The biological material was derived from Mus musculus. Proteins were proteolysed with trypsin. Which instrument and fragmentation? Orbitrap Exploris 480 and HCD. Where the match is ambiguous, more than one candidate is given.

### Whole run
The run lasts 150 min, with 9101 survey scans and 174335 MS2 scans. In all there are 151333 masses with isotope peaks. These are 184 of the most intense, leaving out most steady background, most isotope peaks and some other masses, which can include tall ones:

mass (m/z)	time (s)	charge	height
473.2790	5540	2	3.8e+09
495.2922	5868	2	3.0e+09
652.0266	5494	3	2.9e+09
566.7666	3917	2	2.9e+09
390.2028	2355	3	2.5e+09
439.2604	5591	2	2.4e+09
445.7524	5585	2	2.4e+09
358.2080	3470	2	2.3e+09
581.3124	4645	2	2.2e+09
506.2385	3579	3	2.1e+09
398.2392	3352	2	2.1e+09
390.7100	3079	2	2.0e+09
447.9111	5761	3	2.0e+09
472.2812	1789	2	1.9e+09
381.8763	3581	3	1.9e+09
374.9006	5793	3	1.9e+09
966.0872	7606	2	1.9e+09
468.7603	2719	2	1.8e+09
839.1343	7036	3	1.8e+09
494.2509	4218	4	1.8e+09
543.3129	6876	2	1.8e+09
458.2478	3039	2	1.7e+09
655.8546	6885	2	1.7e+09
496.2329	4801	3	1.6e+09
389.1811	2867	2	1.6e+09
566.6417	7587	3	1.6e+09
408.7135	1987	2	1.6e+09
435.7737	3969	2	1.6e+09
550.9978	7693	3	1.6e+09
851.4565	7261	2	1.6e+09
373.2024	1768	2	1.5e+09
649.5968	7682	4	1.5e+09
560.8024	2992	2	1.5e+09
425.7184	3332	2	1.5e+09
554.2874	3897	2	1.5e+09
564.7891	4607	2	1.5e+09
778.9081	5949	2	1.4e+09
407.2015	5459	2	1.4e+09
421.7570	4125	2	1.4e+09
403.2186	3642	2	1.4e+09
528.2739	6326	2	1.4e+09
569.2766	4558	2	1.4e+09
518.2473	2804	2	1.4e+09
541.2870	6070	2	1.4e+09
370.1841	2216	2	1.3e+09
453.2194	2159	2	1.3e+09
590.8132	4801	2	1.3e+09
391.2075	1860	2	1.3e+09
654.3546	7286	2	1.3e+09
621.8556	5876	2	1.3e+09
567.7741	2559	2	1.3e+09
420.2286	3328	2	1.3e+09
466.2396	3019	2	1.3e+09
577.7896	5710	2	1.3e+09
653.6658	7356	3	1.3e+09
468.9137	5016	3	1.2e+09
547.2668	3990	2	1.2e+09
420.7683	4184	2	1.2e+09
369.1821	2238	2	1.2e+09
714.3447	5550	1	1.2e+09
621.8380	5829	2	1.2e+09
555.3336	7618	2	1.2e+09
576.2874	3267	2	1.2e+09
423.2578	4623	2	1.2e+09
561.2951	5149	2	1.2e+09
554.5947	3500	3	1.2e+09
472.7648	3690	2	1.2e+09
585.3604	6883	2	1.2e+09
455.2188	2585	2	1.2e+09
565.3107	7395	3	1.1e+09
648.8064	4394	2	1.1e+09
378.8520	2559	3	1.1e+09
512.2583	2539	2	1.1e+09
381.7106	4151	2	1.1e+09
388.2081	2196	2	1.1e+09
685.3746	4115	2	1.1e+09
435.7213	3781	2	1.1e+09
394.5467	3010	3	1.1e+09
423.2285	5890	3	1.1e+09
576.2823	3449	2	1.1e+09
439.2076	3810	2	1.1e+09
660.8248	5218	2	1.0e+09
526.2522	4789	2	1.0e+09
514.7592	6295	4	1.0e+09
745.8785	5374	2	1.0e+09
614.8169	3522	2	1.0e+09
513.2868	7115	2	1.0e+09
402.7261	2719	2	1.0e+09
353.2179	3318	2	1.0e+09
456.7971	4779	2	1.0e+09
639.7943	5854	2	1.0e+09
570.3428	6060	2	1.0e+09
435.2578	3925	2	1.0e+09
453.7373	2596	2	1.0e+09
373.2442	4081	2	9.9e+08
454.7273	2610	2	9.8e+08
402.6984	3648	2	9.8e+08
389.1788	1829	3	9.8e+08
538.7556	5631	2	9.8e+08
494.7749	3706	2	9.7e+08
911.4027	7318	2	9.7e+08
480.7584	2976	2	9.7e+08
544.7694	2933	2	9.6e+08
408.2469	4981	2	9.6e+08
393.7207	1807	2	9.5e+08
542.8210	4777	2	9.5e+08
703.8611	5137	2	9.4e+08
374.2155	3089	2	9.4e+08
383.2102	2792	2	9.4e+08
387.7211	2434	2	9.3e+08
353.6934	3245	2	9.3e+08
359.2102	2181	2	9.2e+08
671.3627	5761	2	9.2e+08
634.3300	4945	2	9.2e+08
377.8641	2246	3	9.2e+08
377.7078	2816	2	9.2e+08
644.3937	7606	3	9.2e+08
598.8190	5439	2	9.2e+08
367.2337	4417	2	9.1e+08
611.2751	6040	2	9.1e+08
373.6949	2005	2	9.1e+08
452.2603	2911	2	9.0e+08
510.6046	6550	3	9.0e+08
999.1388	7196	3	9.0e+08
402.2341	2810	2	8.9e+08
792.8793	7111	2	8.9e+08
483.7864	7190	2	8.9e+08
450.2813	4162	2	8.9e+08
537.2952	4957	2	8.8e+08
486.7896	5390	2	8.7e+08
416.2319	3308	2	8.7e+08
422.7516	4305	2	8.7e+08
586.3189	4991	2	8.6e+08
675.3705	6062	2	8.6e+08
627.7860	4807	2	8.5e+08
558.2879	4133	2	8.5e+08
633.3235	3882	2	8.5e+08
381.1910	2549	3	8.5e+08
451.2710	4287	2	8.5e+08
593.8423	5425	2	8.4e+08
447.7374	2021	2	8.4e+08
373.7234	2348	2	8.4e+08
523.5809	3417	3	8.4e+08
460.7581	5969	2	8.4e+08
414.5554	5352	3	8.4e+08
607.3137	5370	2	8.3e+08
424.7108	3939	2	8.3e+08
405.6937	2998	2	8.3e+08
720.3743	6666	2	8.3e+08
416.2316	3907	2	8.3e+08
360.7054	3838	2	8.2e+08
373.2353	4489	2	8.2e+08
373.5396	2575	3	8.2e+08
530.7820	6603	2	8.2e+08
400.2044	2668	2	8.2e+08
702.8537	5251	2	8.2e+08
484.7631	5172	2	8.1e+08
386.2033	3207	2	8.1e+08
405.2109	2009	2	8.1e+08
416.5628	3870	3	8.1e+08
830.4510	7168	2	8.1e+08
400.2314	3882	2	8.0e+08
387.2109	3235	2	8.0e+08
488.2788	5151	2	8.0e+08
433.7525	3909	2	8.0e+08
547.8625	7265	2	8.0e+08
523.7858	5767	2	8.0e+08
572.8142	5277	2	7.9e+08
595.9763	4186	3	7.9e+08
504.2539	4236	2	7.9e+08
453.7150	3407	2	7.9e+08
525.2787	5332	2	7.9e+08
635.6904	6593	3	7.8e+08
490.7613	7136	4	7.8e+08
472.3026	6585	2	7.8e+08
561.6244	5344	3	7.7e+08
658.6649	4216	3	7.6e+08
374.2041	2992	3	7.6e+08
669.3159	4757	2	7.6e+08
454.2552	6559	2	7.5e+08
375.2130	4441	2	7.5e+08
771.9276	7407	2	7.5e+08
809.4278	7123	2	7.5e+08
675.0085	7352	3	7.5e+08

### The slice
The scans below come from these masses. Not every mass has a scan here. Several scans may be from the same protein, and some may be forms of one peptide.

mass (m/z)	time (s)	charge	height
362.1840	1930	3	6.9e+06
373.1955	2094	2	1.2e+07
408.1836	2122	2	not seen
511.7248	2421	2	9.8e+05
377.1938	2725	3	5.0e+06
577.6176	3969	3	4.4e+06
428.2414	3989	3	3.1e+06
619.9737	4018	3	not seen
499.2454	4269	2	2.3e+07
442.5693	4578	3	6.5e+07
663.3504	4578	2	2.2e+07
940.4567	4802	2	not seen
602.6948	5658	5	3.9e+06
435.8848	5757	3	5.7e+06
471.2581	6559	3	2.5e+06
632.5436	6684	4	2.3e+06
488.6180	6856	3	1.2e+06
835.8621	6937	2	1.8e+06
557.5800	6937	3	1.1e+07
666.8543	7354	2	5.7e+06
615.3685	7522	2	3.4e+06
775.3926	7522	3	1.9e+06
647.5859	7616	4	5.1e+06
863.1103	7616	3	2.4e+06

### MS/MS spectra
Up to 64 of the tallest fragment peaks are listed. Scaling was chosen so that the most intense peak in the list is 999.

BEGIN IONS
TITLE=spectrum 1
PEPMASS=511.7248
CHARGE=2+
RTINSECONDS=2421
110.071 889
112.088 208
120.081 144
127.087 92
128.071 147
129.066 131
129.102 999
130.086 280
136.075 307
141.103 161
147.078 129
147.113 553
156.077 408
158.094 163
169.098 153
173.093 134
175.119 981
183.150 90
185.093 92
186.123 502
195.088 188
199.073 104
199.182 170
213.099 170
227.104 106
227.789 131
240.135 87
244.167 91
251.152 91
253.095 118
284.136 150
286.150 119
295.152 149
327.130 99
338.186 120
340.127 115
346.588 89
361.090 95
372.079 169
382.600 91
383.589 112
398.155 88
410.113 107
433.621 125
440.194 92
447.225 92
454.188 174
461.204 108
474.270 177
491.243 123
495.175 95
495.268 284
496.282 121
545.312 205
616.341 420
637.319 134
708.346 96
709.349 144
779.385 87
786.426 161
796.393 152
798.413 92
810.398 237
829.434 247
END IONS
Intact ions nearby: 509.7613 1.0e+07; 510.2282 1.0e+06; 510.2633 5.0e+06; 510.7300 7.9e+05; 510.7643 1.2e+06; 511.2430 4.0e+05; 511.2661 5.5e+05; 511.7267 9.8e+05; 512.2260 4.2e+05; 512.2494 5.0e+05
Peak assignments: -
Proposed peptide: no reliable match

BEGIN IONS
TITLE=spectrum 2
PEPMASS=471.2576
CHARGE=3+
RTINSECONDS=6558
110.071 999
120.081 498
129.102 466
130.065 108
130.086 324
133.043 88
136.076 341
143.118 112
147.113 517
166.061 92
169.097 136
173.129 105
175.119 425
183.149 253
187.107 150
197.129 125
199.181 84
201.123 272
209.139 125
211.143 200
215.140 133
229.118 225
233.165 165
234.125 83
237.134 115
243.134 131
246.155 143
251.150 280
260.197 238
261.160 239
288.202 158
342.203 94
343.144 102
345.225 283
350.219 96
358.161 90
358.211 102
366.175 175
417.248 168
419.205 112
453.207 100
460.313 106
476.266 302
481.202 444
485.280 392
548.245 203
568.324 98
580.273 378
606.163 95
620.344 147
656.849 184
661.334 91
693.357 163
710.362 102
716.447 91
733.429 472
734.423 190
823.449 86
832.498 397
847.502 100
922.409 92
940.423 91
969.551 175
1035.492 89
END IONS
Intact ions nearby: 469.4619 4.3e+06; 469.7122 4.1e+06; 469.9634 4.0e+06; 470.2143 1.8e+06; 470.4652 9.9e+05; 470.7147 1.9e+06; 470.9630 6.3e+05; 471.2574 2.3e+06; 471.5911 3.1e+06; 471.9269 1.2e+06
Peak assignments: Imm-H = 110.071 | y1-18 = 129.102 | y1-17 = 130.086 | Imm-C(cam) = 133.043 | y1 = 147.113 | a2 = 187.107 | y2 = 260.197 | internal-IHV = 350.219 | y6-18^2+ = 358.211 | internal-DIH = 366.175 | y4 = 460.313 | internal-DDIH = 481.202 | y8^2+ = 485.280 | b5 = 580.273 | y5 = 620.344 | y11^2+ = 656.849 | b6-18 = 661.334 | y6 = 733.429 | y7 = 832.498 | y8 = 969.551
Proposed peptide: VDDIHVIC(cam)SLLK
Conf.: 99%

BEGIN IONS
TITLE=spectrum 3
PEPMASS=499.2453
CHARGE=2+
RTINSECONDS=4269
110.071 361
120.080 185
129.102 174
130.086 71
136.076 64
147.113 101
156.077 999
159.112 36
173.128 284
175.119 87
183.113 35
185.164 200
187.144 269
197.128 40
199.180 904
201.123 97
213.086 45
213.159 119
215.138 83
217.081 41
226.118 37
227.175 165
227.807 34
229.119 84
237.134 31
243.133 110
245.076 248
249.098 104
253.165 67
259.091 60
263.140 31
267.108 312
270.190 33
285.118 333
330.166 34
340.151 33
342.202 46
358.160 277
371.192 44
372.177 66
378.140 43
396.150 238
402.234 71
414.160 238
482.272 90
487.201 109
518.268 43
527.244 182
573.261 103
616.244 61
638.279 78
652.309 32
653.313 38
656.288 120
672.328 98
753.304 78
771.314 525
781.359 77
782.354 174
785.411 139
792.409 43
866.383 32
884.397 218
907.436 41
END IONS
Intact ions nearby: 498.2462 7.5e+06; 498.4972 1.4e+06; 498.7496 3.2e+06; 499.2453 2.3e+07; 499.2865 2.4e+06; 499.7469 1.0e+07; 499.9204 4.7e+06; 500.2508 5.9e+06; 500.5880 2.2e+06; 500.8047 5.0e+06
Peak assignments: Imm-H = 110.071 | y1 = 156.077 | a2 = 199.180 | internal-LD-28 = 201.123 | internal-EI-28 = 215.138 | internal-DE-28 = 217.081 | b2 = 227.175 | internal-LD = 229.119 | internal-EI = 243.133 | internal-DE = 245.076 | internal-EE = 259.091 | y2-18 = 267.108 | y2 = 285.118 | internal-LDE-18 = 340.151 | b3 = 342.202 | internal-LDE = 358.160 | internal-EIE = 372.177 | y3-18 = 396.150 | y3 = 414.160 | internal-DEIE = 487.201 | y4 = 527.244 | y5-18 = 638.279 | y5 = 656.288 | y6-18 = 753.304 | y6 = 771.314 | y7-18 = 866.383 | y7 = 884.397
Proposed peptide: ILDEIEEH
Conf.: 99%

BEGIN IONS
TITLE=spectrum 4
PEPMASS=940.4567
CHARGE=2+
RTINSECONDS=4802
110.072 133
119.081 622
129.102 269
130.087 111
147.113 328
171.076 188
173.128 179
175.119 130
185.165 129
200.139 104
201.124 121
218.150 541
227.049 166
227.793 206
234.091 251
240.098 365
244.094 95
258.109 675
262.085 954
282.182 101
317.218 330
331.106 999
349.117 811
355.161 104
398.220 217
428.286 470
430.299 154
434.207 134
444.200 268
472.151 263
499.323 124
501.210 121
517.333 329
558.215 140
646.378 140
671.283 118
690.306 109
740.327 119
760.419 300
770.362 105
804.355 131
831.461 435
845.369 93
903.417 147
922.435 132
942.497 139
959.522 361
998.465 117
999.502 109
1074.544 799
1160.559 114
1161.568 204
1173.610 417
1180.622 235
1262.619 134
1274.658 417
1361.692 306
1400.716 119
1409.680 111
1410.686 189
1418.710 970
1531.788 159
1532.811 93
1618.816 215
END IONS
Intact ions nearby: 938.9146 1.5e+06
Peak assignments: y1-18 = 129.102 | y1-17 = 130.087 | y1 = 147.113 | y2-18 = 200.139 | y2-17 = 201.124 | y2 = 218.150 | a2 = 234.091 | internal-DQ = 244.094 | b2 = 262.085 | y3 = 317.218 | b3-18 = 331.106 | b3 = 349.117 | y4 = 430.299 | y5-18 = 499.323 | b5-18 = 501.210 | y5 = 517.333 | y6 = 646.378 | y7 = 760.419 | y8 = 831.461 | y9-17 = 942.497 | y9 = 959.522 | y10 = 1074.544 | y11 = 1173.610 | y12 = 1274.658 | y13 = 1361.692 | y14-18 = 1400.716 | y14 = 1418.710 | y15 = 1531.788 | y16 = 1618.816
Proposed peptide: TC(cam)SIGSTVDQANESIVAK
Conf.: 99%

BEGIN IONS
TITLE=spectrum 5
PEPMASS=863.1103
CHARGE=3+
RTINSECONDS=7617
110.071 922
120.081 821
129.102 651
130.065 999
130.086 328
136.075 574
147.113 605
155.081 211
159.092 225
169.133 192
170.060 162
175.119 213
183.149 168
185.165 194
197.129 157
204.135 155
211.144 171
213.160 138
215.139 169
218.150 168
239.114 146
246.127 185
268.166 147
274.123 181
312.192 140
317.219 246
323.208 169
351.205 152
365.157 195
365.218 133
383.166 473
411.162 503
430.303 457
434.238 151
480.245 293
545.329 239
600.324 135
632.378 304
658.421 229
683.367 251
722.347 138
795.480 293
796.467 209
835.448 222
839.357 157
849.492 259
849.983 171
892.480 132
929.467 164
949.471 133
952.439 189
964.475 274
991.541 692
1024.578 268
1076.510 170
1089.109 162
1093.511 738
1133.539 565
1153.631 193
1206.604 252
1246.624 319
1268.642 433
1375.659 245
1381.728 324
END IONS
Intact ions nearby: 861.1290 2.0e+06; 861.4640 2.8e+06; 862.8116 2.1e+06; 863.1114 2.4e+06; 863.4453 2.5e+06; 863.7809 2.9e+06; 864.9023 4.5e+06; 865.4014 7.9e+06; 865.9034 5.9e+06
Peak assignments: Imm-H = 110.071 | y1-18 = 129.102 | y1-17 = 130.086 | y1 = 147.113 | internal-PLT = 312.192 | y3 = 317.219 | a4 = 383.166 | b4 = 411.162 | y4 = 430.303 | y5 = 545.329 | y6 = 658.421 | b7 = 722.347 | y7 = 795.480 | b9 = 964.475 | y9 = 1024.578 | b10 = 1093.511 | y10 = 1153.631 | b11 = 1206.604 | y11 = 1268.642 | y12 = 1381.728
Proposed peptide: GDTHPLTLEEILDETQHLDIGLK
Conf.: 99%

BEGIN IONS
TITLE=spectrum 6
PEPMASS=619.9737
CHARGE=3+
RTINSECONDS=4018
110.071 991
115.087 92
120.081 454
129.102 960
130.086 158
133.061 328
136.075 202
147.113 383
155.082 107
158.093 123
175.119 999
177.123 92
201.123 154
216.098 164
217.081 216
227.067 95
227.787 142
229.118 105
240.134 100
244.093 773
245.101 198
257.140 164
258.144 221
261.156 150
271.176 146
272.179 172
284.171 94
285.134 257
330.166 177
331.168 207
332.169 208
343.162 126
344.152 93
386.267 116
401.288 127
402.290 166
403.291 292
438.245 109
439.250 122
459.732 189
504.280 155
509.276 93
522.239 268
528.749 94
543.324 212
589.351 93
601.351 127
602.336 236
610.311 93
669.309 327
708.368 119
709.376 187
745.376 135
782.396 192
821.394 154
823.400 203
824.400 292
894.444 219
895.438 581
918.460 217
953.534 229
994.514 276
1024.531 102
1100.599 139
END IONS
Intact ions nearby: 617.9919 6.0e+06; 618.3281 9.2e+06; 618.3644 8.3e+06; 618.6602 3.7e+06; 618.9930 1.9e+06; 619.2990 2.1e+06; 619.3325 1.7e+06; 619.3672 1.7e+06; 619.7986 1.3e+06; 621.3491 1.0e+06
Peak assignments: Imm-H = 110.071 | Imm-F = 120.081 | y1-18 = 129.102 | y1-17 = 130.086 | y1 = 147.113 | y2 = 261.156 | y6-18^2+ = 330.166 | internal-IDN = 343.162 | y9^2+ = 459.732 | b4 = 522.239 | b5 = 669.309 | b6 = 782.396 | y8 = 821.394 | y9 = 918.460
Proposed peptide: HQQQFLASPGSSTIDNK
Conf.: 90%

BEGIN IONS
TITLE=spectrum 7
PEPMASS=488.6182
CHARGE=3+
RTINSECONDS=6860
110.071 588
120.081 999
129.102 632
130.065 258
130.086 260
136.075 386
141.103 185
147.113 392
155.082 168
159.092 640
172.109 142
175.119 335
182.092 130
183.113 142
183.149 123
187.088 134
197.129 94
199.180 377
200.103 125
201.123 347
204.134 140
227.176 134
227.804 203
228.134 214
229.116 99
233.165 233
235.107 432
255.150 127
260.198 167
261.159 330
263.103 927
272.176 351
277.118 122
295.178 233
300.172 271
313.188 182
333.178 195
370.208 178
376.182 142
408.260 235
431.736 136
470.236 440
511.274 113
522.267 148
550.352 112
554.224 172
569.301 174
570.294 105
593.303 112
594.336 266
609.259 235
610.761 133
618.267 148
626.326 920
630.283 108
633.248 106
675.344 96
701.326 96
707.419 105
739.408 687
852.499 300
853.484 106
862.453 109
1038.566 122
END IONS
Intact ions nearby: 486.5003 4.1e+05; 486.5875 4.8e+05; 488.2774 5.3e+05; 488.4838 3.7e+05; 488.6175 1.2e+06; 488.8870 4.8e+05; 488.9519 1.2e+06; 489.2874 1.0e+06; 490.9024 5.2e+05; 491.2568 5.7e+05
Peak assignments: Imm-H = 110.071 | y1-18 = 129.102 | y1-17 = 130.086 | y1 = 147.113 | Imm-W = 159.092 | a2 = 172.109 | b2-18 = 182.092 | b2 = 200.103 | b3-18 = 295.178 | b3 = 313.188 | y3 = 333.178 | y7^2+ = 370.208 | b4-18 = 408.260 | y4 = 470.236 | y9-17^2+ = 511.274 | y5 = 569.301 | b5-18 = 594.336 | y6 = 626.326 | b6-18 = 707.419 | y7 = 739.408 | y8 = 852.499 | y9 = 1038.566
Proposed peptide: QALIWLLGVHGEK
Conf.: 99%

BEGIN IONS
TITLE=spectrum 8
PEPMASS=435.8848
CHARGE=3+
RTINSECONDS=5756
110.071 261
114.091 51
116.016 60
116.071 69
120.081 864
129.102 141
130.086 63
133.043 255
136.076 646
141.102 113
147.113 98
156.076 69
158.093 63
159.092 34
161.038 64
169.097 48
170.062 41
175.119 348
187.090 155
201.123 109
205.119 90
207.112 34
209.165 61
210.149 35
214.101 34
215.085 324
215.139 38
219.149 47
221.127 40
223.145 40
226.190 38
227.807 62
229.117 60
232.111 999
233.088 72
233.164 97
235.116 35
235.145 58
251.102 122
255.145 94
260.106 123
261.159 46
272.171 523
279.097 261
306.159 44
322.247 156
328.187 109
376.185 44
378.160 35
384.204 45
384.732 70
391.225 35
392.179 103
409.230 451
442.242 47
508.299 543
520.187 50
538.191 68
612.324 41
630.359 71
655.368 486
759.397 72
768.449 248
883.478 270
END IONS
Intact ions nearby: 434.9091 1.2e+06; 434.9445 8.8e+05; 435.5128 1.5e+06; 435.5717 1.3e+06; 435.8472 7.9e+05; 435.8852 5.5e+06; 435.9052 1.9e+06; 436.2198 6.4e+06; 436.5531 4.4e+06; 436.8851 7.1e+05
Peak assignments: Imm-H = 110.071 | Imm-F = 120.081 | a1 = 133.043 | Imm-Y = 136.076 | y1-17 = 158.093 | y1 = 175.119 | internal-DL-28 = 201.123 | y3^2+ = 205.119 | internal-DL = 229.117 | a2 = 232.111 | internal-LF-28 = 233.164 | internal-HP = 235.116 | internal-YD-28 = 251.102 | y2-17 = 255.145 | b2 = 260.106 | internal-LF = 261.159 | y2 = 272.171 | internal-YD = 279.097 | y5^2+ = 328.187 | internal-DLF = 376.185 | internal-FVH = 384.204 | y6^2+ = 384.732 | internal-YDL = 392.179 | y3 = 409.230 | y7^2+ = 442.242 | y4 = 508.299 | b4-18 = 520.187 | b4 = 538.191 | y5 = 655.368 | y6 = 768.449 | y7 = 883.478
Proposed peptide: C(cam)VYDLFVHPR
Conf.: 99%

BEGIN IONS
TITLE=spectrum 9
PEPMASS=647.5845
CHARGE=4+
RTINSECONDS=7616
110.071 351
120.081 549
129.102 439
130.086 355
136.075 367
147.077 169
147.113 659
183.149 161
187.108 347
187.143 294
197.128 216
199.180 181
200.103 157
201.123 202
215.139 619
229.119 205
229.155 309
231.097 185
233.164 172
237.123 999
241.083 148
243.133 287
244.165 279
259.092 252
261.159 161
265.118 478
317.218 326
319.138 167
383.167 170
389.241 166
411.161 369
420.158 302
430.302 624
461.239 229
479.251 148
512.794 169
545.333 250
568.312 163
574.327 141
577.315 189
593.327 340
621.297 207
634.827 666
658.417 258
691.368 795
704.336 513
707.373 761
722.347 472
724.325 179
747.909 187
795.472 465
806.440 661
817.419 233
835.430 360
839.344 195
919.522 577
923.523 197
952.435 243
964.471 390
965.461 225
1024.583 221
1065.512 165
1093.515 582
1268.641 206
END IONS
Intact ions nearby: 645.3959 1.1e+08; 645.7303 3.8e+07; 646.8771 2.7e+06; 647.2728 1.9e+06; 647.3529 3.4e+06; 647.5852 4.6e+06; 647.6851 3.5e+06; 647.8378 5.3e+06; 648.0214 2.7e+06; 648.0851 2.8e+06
The same neutral mass as scan 5, at another charge and at about the same time. The peaks in common include that scan's y1, y3, y4, y5, y6, y7, y9 and y11.
Peak assignments: Imm-H = 110.071 | y1-18 = 129.102 | y1-17 = 130.086 | y1 = 147.113 | internal-LT-28 = 187.143 | internal-LT-18 = 197.128 | internal-LD-28 = 201.123 | internal-LT = 215.139 | internal-LD = 229.119 | internal-ET = 231.097 | internal-EE-18 = 241.083 | internal-LE = 243.133 | internal-EE = 259.092 | y3 = 317.218 | a4 = 383.167 | b4 = 411.161 | y4 = 430.302 | y9^2+ = 512.794 | y5 = 545.333 | y10-18^2+ = 568.312 | y10^2+ = 577.315 | b6 = 621.297 | y11^2+ = 634.827 | y6 = 658.417 | y12^2+ = 691.368 | b7-18 = 704.336 | b7 = 722.347 | y13^2+ = 747.909 | y7 = 795.472 | b8-18 = 817.419 | b8 = 835.430 | y8 = 923.523 | b9 = 964.471 | b17^2+ = 965.461 | y9 = 1024.583 | b10 = 1093.515 | y11 = 1268.641
Proposed peptide: GDTHPLTLEEILDETQHLDIGLK
Conf.: 99%

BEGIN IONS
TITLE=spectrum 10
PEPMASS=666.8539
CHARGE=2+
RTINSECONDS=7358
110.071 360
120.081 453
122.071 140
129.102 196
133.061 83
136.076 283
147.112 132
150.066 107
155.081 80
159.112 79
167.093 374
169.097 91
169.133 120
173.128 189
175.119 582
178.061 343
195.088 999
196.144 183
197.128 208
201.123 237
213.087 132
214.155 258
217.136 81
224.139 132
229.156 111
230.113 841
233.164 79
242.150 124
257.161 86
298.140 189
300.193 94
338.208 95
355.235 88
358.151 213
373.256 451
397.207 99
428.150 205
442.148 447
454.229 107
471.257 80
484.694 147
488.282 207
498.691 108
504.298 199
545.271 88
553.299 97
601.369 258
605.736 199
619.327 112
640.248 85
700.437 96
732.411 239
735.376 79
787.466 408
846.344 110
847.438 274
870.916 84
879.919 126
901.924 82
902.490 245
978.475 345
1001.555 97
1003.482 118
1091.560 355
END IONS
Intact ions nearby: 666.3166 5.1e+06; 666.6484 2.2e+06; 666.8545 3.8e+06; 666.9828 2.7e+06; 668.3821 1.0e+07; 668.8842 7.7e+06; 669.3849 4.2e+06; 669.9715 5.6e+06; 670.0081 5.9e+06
Peak assignments: y1 = 175.119 | a2 = 214.155 | b2-18 = 224.139 | b2 = 242.150 | b3-17 = 338.208 | b3 = 355.235 | y4 = 504.298 | y5 = 619.327 | y6 = 732.411 | y7 = 847.438 | y8 = 978.475 | y9 = 1091.560
Proposed peptide: QLLMDLDVVMR
Conf.: 99%

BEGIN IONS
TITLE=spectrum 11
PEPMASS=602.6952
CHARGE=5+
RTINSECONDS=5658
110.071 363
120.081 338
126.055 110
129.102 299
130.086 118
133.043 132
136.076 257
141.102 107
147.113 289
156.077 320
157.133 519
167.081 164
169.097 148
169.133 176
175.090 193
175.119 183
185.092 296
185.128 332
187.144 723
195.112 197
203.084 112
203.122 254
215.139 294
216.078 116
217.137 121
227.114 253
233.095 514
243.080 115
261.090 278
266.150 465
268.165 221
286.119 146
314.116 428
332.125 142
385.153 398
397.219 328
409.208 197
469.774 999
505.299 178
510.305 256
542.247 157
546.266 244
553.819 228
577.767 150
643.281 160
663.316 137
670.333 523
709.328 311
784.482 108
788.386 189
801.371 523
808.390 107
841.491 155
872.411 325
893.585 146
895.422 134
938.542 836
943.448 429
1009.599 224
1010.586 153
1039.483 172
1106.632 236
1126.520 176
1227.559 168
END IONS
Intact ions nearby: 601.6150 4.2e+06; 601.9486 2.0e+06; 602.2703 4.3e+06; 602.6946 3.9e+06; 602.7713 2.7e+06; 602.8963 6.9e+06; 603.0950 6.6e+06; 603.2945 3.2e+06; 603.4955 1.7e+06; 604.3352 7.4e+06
Peak assignments: Imm-H = 110.071 | Imm-F = 120.081 | y1-18 = 129.102 | y1-17 = 130.086 | Imm-Y = 136.076 | y1 = 147.113 | a2 = 157.133 | b2 = 185.128 | b3-18 = 268.165 | y3 = 409.208 | y4 = 546.266 | y5 = 709.328 | y6 = 808.390 | y7 = 895.422 | y9 = 1039.483 | y10 = 1126.520 | y11 = 1227.559
Proposed peptide: LATLMATEEGRPHFEVTSGSSVYHFDK
Conf.: 90%

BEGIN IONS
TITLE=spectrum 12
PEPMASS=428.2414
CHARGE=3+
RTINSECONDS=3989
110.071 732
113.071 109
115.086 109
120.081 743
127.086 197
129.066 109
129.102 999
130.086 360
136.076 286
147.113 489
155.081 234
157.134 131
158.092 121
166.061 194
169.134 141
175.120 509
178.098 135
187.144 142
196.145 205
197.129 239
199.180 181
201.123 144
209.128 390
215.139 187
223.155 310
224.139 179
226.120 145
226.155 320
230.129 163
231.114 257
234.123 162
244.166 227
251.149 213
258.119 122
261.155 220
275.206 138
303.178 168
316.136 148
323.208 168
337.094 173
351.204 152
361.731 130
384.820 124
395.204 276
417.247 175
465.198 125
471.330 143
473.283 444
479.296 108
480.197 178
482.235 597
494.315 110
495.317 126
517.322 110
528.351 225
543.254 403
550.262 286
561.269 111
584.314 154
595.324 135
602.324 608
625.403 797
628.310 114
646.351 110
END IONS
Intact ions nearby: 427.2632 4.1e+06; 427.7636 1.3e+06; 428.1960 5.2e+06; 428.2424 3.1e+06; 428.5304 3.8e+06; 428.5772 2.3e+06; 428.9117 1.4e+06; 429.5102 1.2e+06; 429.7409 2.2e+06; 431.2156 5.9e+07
Peak assignments: Imm-F = 120.081 | y1-18 = 129.102 | y1-17 = 130.086 | y1 = 147.113 | y2 = 275.206 | internal-PGPV = 351.204 | y7^2+ = 361.731 | y4 = 471.330 | internal-PGPVK = 479.296 | y5 = 528.351 | b5-18 = 543.254 | b5 = 561.269 | y6 = 625.403
Proposed peptide: QFIDGPPGPVKK
Conf.: 99%

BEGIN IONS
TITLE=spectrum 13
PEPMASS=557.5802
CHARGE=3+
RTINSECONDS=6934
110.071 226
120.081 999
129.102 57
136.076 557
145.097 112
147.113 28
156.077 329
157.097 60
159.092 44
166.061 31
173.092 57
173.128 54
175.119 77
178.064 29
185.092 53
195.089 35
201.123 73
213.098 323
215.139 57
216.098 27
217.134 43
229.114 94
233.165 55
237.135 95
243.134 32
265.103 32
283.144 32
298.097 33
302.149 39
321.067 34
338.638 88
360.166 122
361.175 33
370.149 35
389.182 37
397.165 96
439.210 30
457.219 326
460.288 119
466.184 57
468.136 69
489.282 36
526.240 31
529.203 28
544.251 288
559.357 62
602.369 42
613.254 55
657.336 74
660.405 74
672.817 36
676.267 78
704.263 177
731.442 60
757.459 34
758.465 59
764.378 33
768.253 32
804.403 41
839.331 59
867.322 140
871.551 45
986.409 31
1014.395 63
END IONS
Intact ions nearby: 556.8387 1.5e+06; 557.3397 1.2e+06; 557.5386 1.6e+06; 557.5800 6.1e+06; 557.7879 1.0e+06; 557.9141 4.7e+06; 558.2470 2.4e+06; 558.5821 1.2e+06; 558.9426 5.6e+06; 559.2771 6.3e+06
Peak assignments: Imm-H = 110.071 | Imm-F = 120.081 | Imm-Y = 136.076 | y1 = 156.077 | internal-SP-28 = 157.097 | internal-IS-28 = 173.128 | internal-SP = 185.092 | y2-18 = 195.089 | internal-IS = 201.123 | y2 = 213.098 | y4^2+ = 229.114 | b2 = 237.135 | internal-HC(cam) = 298.097 | internal-PFG = 302.149 | internal-C(cam)C(cam) = 321.067 | y3 = 360.166 | internal-SPFG = 389.182 | b3 = 397.165 | y4-18 = 439.210 | y4 = 457.219 | internal-C(cam)C(cam)F = 468.136 | y5-18 = 526.240 | y5 = 544.251 | y6 = 657.336 | a5 = 676.267 | b5 = 704.263 | y7 = 804.403 | a6 = 839.331 | b6 = 867.322 | b7 = 1014.395
Proposed peptide: VHC(cam)C(cam)FYFISPFGH
Conf.: 99%

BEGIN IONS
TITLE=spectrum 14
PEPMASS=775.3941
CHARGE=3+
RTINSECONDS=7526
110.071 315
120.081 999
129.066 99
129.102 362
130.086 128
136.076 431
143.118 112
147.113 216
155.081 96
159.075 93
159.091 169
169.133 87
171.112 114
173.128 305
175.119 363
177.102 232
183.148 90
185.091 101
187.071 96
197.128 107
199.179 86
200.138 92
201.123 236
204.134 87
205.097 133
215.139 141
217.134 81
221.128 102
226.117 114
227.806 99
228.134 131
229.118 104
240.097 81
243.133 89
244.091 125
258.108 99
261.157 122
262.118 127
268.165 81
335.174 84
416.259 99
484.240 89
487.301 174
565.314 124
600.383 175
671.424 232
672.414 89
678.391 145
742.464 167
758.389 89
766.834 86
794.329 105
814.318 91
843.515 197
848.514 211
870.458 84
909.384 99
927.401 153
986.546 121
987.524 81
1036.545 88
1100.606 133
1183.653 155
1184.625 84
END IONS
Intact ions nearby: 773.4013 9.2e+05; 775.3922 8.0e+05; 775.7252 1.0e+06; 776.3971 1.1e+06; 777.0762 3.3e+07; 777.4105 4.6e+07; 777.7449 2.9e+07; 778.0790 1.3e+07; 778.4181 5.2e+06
Peak assignments: a2 = 159.075 | y1 = 175.119 | b2 = 187.071 | internal-GEA-18 = 240.097 | b3 = 244.091 | internal-GEA = 258.108 | y4 = 416.259 | internal-PSIGE = 484.240 | y5 = 487.301 | y6 = 600.383 | y7 = 671.424 | y8 = 742.464 | b9 = 814.318 | y9 = 843.515 | b10-18 = 909.384 | b10 = 927.401 | y12 = 1100.606
Proposed peptide: ADGGPETGELPSIGEATAALALAGR
Conf.: 99%

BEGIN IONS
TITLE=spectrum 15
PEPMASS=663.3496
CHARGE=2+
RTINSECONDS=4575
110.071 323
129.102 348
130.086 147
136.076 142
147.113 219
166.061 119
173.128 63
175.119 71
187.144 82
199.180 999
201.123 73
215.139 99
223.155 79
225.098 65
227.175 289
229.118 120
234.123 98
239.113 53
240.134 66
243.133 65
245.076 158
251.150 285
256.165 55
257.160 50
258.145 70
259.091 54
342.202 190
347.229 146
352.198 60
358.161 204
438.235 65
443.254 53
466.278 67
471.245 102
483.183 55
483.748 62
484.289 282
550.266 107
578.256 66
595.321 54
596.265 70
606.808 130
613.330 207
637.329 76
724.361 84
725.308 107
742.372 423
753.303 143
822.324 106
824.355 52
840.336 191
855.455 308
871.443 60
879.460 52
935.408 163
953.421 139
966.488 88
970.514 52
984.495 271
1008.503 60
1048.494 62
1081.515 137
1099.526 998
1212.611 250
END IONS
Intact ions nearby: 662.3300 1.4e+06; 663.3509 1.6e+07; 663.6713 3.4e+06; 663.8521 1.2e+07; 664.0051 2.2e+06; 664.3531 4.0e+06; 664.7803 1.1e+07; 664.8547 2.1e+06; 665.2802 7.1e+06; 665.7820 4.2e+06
Against scan 3, this peptide measures about 328.21 Da heavier. The peaks in common include scan 3's b2 and b3. Moved by the same mass: that scan's y1 to 484.289 (y4 here), y2 to 613.330 (y5 here), y3 to 742.372 (y6 here), y4 to 855.455 (y7 here), y5 to 984.495 (y8 here).
Peak assignments: Imm-H = 110.071 | y1-18 = 129.102 | y1-17 = 130.086 | y1 = 147.113 | internal-SI-28 = 173.128 | a2 = 199.180 | internal-SI = 201.123 | internal-EI-28 = 215.139 | internal-HS = 225.098 | b2 = 227.175 | internal-LD = 229.118 | internal-EI = 243.133 | internal-DE = 245.076 | internal-EE = 259.091 | b3 = 342.202 | y3 = 347.229 | internal-LDE = 358.161 | y4-18 = 466.278 | b4 = 471.245 | internal-EEHS = 483.183 | y8-18^2+ = 483.748 | y4 = 484.289 | y9^2+ = 550.266 | y5-18 = 595.321 | y10^2+ = 606.808 | y5 = 613.330 | y6-18 = 724.361 | y6 = 742.372 | y7 = 855.455 | y8-18 = 966.488 | y8 = 984.495 | b9-18 = 1048.494 | y9-18 = 1081.515 | y9 = 1099.526 | y10 = 1212.611
Proposed peptide: ILDEIEEHSIK
Conf.: 99%
Another precursor seems to contribute: LHTLEEEKEELAQYQK (3+, m/z 663.34): b2 = 251.150 | b3 = 352.198 | y3 = 438.235 | y5 = 637.329 | y7 = 879.460 | y8 = 1008.503

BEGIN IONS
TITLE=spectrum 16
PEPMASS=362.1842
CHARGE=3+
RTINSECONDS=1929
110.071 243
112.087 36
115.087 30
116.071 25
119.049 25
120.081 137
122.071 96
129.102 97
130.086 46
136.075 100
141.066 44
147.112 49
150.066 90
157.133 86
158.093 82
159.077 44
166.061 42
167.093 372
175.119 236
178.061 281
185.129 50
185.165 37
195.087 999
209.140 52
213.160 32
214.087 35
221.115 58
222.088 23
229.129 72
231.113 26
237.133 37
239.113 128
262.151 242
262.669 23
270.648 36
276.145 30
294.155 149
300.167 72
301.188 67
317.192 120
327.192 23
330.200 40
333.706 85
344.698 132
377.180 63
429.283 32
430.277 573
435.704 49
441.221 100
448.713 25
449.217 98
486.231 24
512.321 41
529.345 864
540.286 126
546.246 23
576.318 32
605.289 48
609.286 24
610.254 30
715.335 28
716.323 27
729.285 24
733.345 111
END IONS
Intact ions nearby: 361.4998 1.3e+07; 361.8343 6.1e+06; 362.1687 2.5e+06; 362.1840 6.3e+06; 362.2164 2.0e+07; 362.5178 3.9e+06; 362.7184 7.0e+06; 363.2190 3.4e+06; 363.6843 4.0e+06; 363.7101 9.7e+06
Peak assignments: Imm-H = 110.071 | Imm-R-17 = 112.087 | y1-17 = 158.093 | y1 = 175.119 | y2 = 262.151 | y3 = 377.180 | y7^2+ = 435.704 | y8^2+ = 486.231 | y5 = 605.289 | y6-18 = 715.335 | y6-17 = 716.323 | y6 = 733.345
Proposed peptide: ITHQEVDSR
Conf.: 99%

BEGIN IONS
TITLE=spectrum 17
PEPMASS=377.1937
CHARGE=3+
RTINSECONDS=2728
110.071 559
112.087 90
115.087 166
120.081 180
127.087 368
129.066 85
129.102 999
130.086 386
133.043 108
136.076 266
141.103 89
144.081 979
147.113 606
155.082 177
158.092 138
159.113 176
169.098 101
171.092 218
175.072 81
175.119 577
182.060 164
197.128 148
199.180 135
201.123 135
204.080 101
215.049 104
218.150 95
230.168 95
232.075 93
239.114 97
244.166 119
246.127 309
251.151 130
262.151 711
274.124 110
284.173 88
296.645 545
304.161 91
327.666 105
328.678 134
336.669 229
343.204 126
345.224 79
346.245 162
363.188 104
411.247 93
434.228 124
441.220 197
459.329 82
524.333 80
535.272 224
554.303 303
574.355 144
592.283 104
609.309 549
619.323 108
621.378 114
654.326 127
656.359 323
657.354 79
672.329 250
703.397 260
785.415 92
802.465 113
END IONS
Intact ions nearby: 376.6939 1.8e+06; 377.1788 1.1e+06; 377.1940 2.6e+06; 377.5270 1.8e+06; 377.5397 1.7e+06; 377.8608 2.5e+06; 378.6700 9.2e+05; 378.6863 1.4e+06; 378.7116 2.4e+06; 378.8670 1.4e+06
Peak assignments: Imm-H = 110.071 | y1-18 = 129.102 | y1-17 = 130.086 | Imm-C(cam) = 133.043 | y1 = 147.113 | a2 = 204.080 | b2 = 232.075 | y6-18^2+ = 327.666 | y6^2+ = 336.669 | y3 = 363.188 | y4 = 434.228 | y5 = 535.272 | y6-18 = 654.326 | y6 = 672.329 | y7 = 785.415
Proposed peptide: AC(cam)LIHTASEK
Conf.: 99%
Another precursor seems to contribute: GPSSVEDIKAK (3+, m/z 377.54): b2 = 155.082 | y2 = 218.150 | y3 = 346.245 | y4 = 459.329 | y5 = 574.355 | y6 = 703.397 | y7 = 802.465

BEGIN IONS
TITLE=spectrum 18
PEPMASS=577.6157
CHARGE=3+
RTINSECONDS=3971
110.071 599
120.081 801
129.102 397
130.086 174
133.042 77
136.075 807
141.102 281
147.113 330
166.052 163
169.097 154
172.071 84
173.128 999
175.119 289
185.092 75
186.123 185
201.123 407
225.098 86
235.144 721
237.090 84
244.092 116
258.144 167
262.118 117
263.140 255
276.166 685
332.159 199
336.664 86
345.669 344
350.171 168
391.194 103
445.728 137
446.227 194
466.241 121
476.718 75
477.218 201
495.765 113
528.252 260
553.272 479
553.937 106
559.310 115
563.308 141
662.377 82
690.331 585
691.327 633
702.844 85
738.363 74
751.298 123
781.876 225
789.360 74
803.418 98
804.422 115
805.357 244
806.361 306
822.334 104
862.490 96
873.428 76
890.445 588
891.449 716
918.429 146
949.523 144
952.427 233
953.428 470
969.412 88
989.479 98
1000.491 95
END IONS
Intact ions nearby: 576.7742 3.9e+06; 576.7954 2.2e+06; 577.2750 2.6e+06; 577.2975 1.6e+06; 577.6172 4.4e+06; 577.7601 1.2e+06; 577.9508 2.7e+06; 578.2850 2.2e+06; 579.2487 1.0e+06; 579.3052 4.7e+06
Peak assignments: Imm-H = 110.071 | y1-18 = 129.102 | y1-17 = 130.086 | Imm-C(cam) = 133.042 | a2 = 141.102 | y1 = 147.113 | b2 = 169.097 | y2-18 = 258.144 | y16^3+ = 553.937 | y5 = 563.308 | y6 = 662.377 | y13^2+ = 702.844 | y14^2+ = 738.363 | y15^2+ = 781.876 | y8 = 862.490 | y9 = 949.523
Proposed peptide: APSAC(cam)ASHSSLVSSIEK
Conf.: 99%

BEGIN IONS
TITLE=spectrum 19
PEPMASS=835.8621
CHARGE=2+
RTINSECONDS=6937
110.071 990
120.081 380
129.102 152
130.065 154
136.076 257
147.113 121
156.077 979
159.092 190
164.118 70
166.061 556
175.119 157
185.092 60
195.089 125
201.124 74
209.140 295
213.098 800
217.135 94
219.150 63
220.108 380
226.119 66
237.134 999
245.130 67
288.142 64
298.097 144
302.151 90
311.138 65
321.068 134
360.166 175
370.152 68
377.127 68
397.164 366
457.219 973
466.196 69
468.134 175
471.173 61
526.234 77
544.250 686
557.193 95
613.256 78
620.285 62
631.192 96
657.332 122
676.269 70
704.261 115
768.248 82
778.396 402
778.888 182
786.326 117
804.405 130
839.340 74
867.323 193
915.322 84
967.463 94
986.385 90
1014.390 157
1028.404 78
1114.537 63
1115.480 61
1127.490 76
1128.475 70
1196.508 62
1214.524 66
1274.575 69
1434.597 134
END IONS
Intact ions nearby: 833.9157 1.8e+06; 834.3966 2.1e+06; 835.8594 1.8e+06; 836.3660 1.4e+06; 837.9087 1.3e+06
Same neutral mass as scan 13, in a different charge state and at about the same time. Recurring here: that scan's b7, y1, y2, y3, y4, y5, y6 and y7.
Peak assignments: Imm-H = 110.071 | Imm-F = 120.081 | Imm-Y = 136.076 | y1 = 156.077 | internal-SP = 185.092 | y2-18 = 195.089 | internal-IS = 201.124 | a2 = 209.140 | y2 = 213.098 | internal-PF-28 = 217.135 | b2 = 237.134 | internal-PF = 245.130 | internal-HC(cam) = 298.097 | internal-PFG = 302.151 | internal-FY = 311.138 | internal-C(cam)C(cam) = 321.068 | y3 = 360.166 | b3 = 397.164 | y4 = 457.219 | internal-C(cam)C(cam)F = 468.134 | y5-18 = 526.234 | y5 = 544.250 | b4 = 557.193 | y6 = 657.332 | a5 = 676.269 | b5 = 704.261 | y12^2+ = 786.326 | y7 = 804.405 | b6 = 867.323 | y8 = 967.463 | b7 = 1014.390 | y9 = 1114.537 | b8 = 1127.490 | b9-18 = 1196.508 | b9 = 1214.524 | y10 = 1274.575 | y11 = 1434.597
Proposed peptide: VHC(cam)C(cam)FYFISPFGH
Conf.: 99%

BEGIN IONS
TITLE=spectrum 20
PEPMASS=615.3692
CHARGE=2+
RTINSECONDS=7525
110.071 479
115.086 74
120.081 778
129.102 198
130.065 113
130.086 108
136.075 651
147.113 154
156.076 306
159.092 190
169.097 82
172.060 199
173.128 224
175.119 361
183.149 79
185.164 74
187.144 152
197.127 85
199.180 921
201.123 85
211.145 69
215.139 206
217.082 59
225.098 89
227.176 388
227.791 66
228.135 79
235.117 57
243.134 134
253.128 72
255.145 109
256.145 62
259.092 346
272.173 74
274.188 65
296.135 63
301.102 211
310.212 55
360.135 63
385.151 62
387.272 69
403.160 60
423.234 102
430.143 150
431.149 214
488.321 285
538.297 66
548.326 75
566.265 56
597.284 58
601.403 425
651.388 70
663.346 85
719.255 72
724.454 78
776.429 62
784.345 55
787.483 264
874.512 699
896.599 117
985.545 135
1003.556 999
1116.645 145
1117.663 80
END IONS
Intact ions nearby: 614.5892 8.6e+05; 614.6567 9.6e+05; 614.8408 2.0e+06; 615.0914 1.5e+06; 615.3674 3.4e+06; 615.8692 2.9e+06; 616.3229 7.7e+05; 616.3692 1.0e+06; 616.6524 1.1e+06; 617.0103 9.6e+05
Peak assignments: Imm-W = 159.092 | y1 = 175.119 | internal-LT-28 = 187.144 | internal-LT-18 = 197.127 | a2 = 199.180 | internal-LT = 215.139 | internal-ES = 217.082 | b2 = 227.176 | internal-LE = 243.134 | y2 = 274.188 | internal-ESW-18 = 385.151 | y3 = 387.272 | internal-ESW = 403.160 | y4 = 488.321 | y5 = 601.403 | y6 = 787.483 | y7 = 874.512 | y8-18 = 985.545 | y8 = 1003.556 | y9 = 1116.645
Proposed peptide: LLESWLTLVR
Conf.: 99%

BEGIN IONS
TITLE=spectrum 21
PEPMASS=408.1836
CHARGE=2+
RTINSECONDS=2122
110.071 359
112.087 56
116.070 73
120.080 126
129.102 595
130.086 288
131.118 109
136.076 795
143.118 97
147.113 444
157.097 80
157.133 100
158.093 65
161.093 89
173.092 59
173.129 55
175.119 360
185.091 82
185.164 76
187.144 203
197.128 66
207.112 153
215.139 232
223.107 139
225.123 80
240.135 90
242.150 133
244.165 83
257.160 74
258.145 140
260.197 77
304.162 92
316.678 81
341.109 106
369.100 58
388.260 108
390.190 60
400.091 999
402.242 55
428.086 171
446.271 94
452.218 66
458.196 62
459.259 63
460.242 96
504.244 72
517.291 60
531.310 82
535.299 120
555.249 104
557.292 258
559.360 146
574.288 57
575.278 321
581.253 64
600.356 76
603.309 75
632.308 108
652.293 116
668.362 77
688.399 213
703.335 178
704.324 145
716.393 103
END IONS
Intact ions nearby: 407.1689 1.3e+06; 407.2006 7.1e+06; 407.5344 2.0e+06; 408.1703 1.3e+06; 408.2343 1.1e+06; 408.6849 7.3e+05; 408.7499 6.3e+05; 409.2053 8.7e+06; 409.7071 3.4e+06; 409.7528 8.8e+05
Peak assignments: y1-18 = 129.102 | y1-17 = 130.086 | Imm-Y = 136.076 | y1 = 147.113 | a2 = 207.112 | y4 = 452.218 | y5 = 581.253 | y6 = 652.293
Proposed peptide: YAESSMK
Conf.: 95%

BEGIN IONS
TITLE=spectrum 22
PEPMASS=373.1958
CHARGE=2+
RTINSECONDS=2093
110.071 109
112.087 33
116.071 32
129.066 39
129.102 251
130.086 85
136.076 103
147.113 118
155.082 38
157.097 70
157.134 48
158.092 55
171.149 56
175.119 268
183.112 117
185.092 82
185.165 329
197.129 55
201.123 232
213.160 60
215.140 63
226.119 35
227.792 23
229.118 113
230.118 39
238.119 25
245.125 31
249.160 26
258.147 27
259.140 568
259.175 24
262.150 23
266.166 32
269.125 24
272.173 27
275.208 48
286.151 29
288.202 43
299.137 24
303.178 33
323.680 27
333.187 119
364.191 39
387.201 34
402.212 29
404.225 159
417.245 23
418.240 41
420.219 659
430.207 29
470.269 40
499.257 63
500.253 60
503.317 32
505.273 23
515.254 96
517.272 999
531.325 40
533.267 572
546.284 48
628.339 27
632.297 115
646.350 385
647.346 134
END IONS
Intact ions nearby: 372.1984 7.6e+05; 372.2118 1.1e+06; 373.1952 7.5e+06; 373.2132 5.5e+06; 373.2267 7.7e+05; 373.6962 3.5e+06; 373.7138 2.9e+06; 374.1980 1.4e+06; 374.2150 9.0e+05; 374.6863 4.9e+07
Peak assignments: Imm-R-17 = 112.087 | internal-PS-28 = 157.097 | y1-17 = 158.092 | y1 = 175.119 | internal-PS = 185.092 | a2 = 201.123 | b2 = 229.118 | y2-17 = 245.125 | y5^2+ = 259.140 | y2 = 262.150 | y3 = 333.187 | precursor-18^2+ = 364.191 | y4-18 = 402.212 | y4 = 420.219 | y5-18 = 499.257 | y5 = 517.272 | y6 = 632.297
Proposed peptide: IDPSASR
Conf.: 99%

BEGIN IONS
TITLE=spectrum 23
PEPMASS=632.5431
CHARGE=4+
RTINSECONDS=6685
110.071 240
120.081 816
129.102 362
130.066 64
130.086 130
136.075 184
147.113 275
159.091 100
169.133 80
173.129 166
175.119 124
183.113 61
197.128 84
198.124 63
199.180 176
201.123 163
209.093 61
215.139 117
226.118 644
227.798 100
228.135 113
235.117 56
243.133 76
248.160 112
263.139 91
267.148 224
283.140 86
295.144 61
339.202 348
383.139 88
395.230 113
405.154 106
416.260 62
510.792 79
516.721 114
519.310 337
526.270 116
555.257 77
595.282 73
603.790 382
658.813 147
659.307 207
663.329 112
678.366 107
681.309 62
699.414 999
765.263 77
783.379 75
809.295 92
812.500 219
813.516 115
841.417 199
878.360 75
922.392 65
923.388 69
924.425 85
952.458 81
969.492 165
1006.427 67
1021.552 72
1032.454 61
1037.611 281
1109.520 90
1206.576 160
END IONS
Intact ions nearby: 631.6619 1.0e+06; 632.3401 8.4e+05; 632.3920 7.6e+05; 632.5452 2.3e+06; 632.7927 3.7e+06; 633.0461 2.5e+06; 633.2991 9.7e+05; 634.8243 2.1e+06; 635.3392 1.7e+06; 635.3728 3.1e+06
Peak assignments: Imm-H = 110.071 | Imm-F = 120.081 | y1-18 = 129.102 | y1-17 = 130.086 | y1 = 147.113 | b2 = 228.135 | y2 = 248.160 | internal-QPG = 283.140 | y3 = 395.230 | y4 = 526.270 | y9^2+ = 555.257 | y10-17^2+ = 595.282 | y10^2+ = 603.790 | y11-18^2+ = 658.813 | y11-17^2+ = 659.307 | y5 = 663.329 | internal-PGQNFH = 681.309 | b7 = 809.295 | b8 = 922.392 | b8 13C = 923.388 | y9 = 1109.520 | y10 = 1206.576
Proposed peptide: LNATNIELATVQPGQNFHMFTK, carrying an iron(III) ion in place of three protons (+52.911 Da) at an undetermined site
Conf.: 90%

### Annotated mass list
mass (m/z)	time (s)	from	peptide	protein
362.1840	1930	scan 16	ITHQEVDSR	Setd7
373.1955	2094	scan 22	IDPSASR	Map2k4
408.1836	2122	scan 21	YAESSMK	Rabl6
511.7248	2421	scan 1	unknown	-
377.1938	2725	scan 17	AC(cam)LIHTASEK	Slc39a6
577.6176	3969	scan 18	APSAC(cam)ASHSSLVSSIEK	Phldb1
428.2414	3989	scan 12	QFIDGPPGPVKK	Racgap1
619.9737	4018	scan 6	HQQQFLASPGSSTIDNK	Xpo4
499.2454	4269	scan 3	ILDEIEEH	Septin2
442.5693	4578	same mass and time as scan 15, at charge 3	ILDEIEEHSIK	Septin2
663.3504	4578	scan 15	ILDEIEEHSIK	Septin2
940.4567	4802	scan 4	TC(cam)SIGSTVDQANESIVAK	Racgap1
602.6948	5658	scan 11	LATLMATEEGRPHFEVTSGSSVYHFDK	Setd7
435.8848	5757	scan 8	C(cam)VYDLFVHPR	Setd7
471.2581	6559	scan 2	VDDIHVIC(cam)SLLK	Racgap1
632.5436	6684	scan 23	LNATNIELATVQPGQNFHMFTK with an iron(III) ion in place of three protons (+52.911 Da) (unlocalised)	Psma5
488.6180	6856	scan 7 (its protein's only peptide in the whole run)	QALIWLLGVHGEK	Ap4b1 (rests on one peptide)
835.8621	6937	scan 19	VHC(cam)C(cam)FYFISPFGH	Septin2
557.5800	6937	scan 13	VHC(cam)C(cam)FYFISPFGH	Septin2
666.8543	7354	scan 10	QLLMDLDVVMR	Map2k4
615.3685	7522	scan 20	LLESWLTLVR	Xpo4
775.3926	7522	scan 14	ADGGPETGELPSIGEATAALALAGR	Phldb1
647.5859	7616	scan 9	GDTHPLTLEEILDETQHLDIGLK	Gtf2e2
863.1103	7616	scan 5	GDTHPLTLEEILDETQHLDIGLK	Gtf2e2

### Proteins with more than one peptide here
- Scans 2, 4 and 12: 3 peptides of Rac GTPase-activating protein 1 (Racgap1, Q9WVM1). These scans cover residues 190-219 and 413-424 of its 628 residues.
- Scans 3, 13, 15 and 19: 3 peptides of Septin-2 (Septin2, P42208). These scans cover residues 146-158 and 199-209 of its 361 residues.
- Scans 6 and 20: 2 peptides of Exportin-4 (Xpo4, Q9ESJ0). These scans cover residues 406-415 and 514-530 of its 1151 residues.
- Scans 8, 11 and 16: 3 peptides of Histone-lysine N-methyltransferase SETD7 (Setd7, Q8VHL1). These scans cover residues 169-195, 250-258 and 303-312 of its 366 residues.
- Scans 10 and 22: 2 peptides of Dual specificity mitogen-activated protein kinase kinase 4 (Map2k4, P47809). These scans cover residues 142-152 and 273-279 of its 397 residues.
- Scans 14 and 18: 2 peptides of Pleckstrin homology-like domain family B member 1 (Phldb1, Q6PDH0). These scans cover residues 179-195 and 629-653 of its 1371 residues.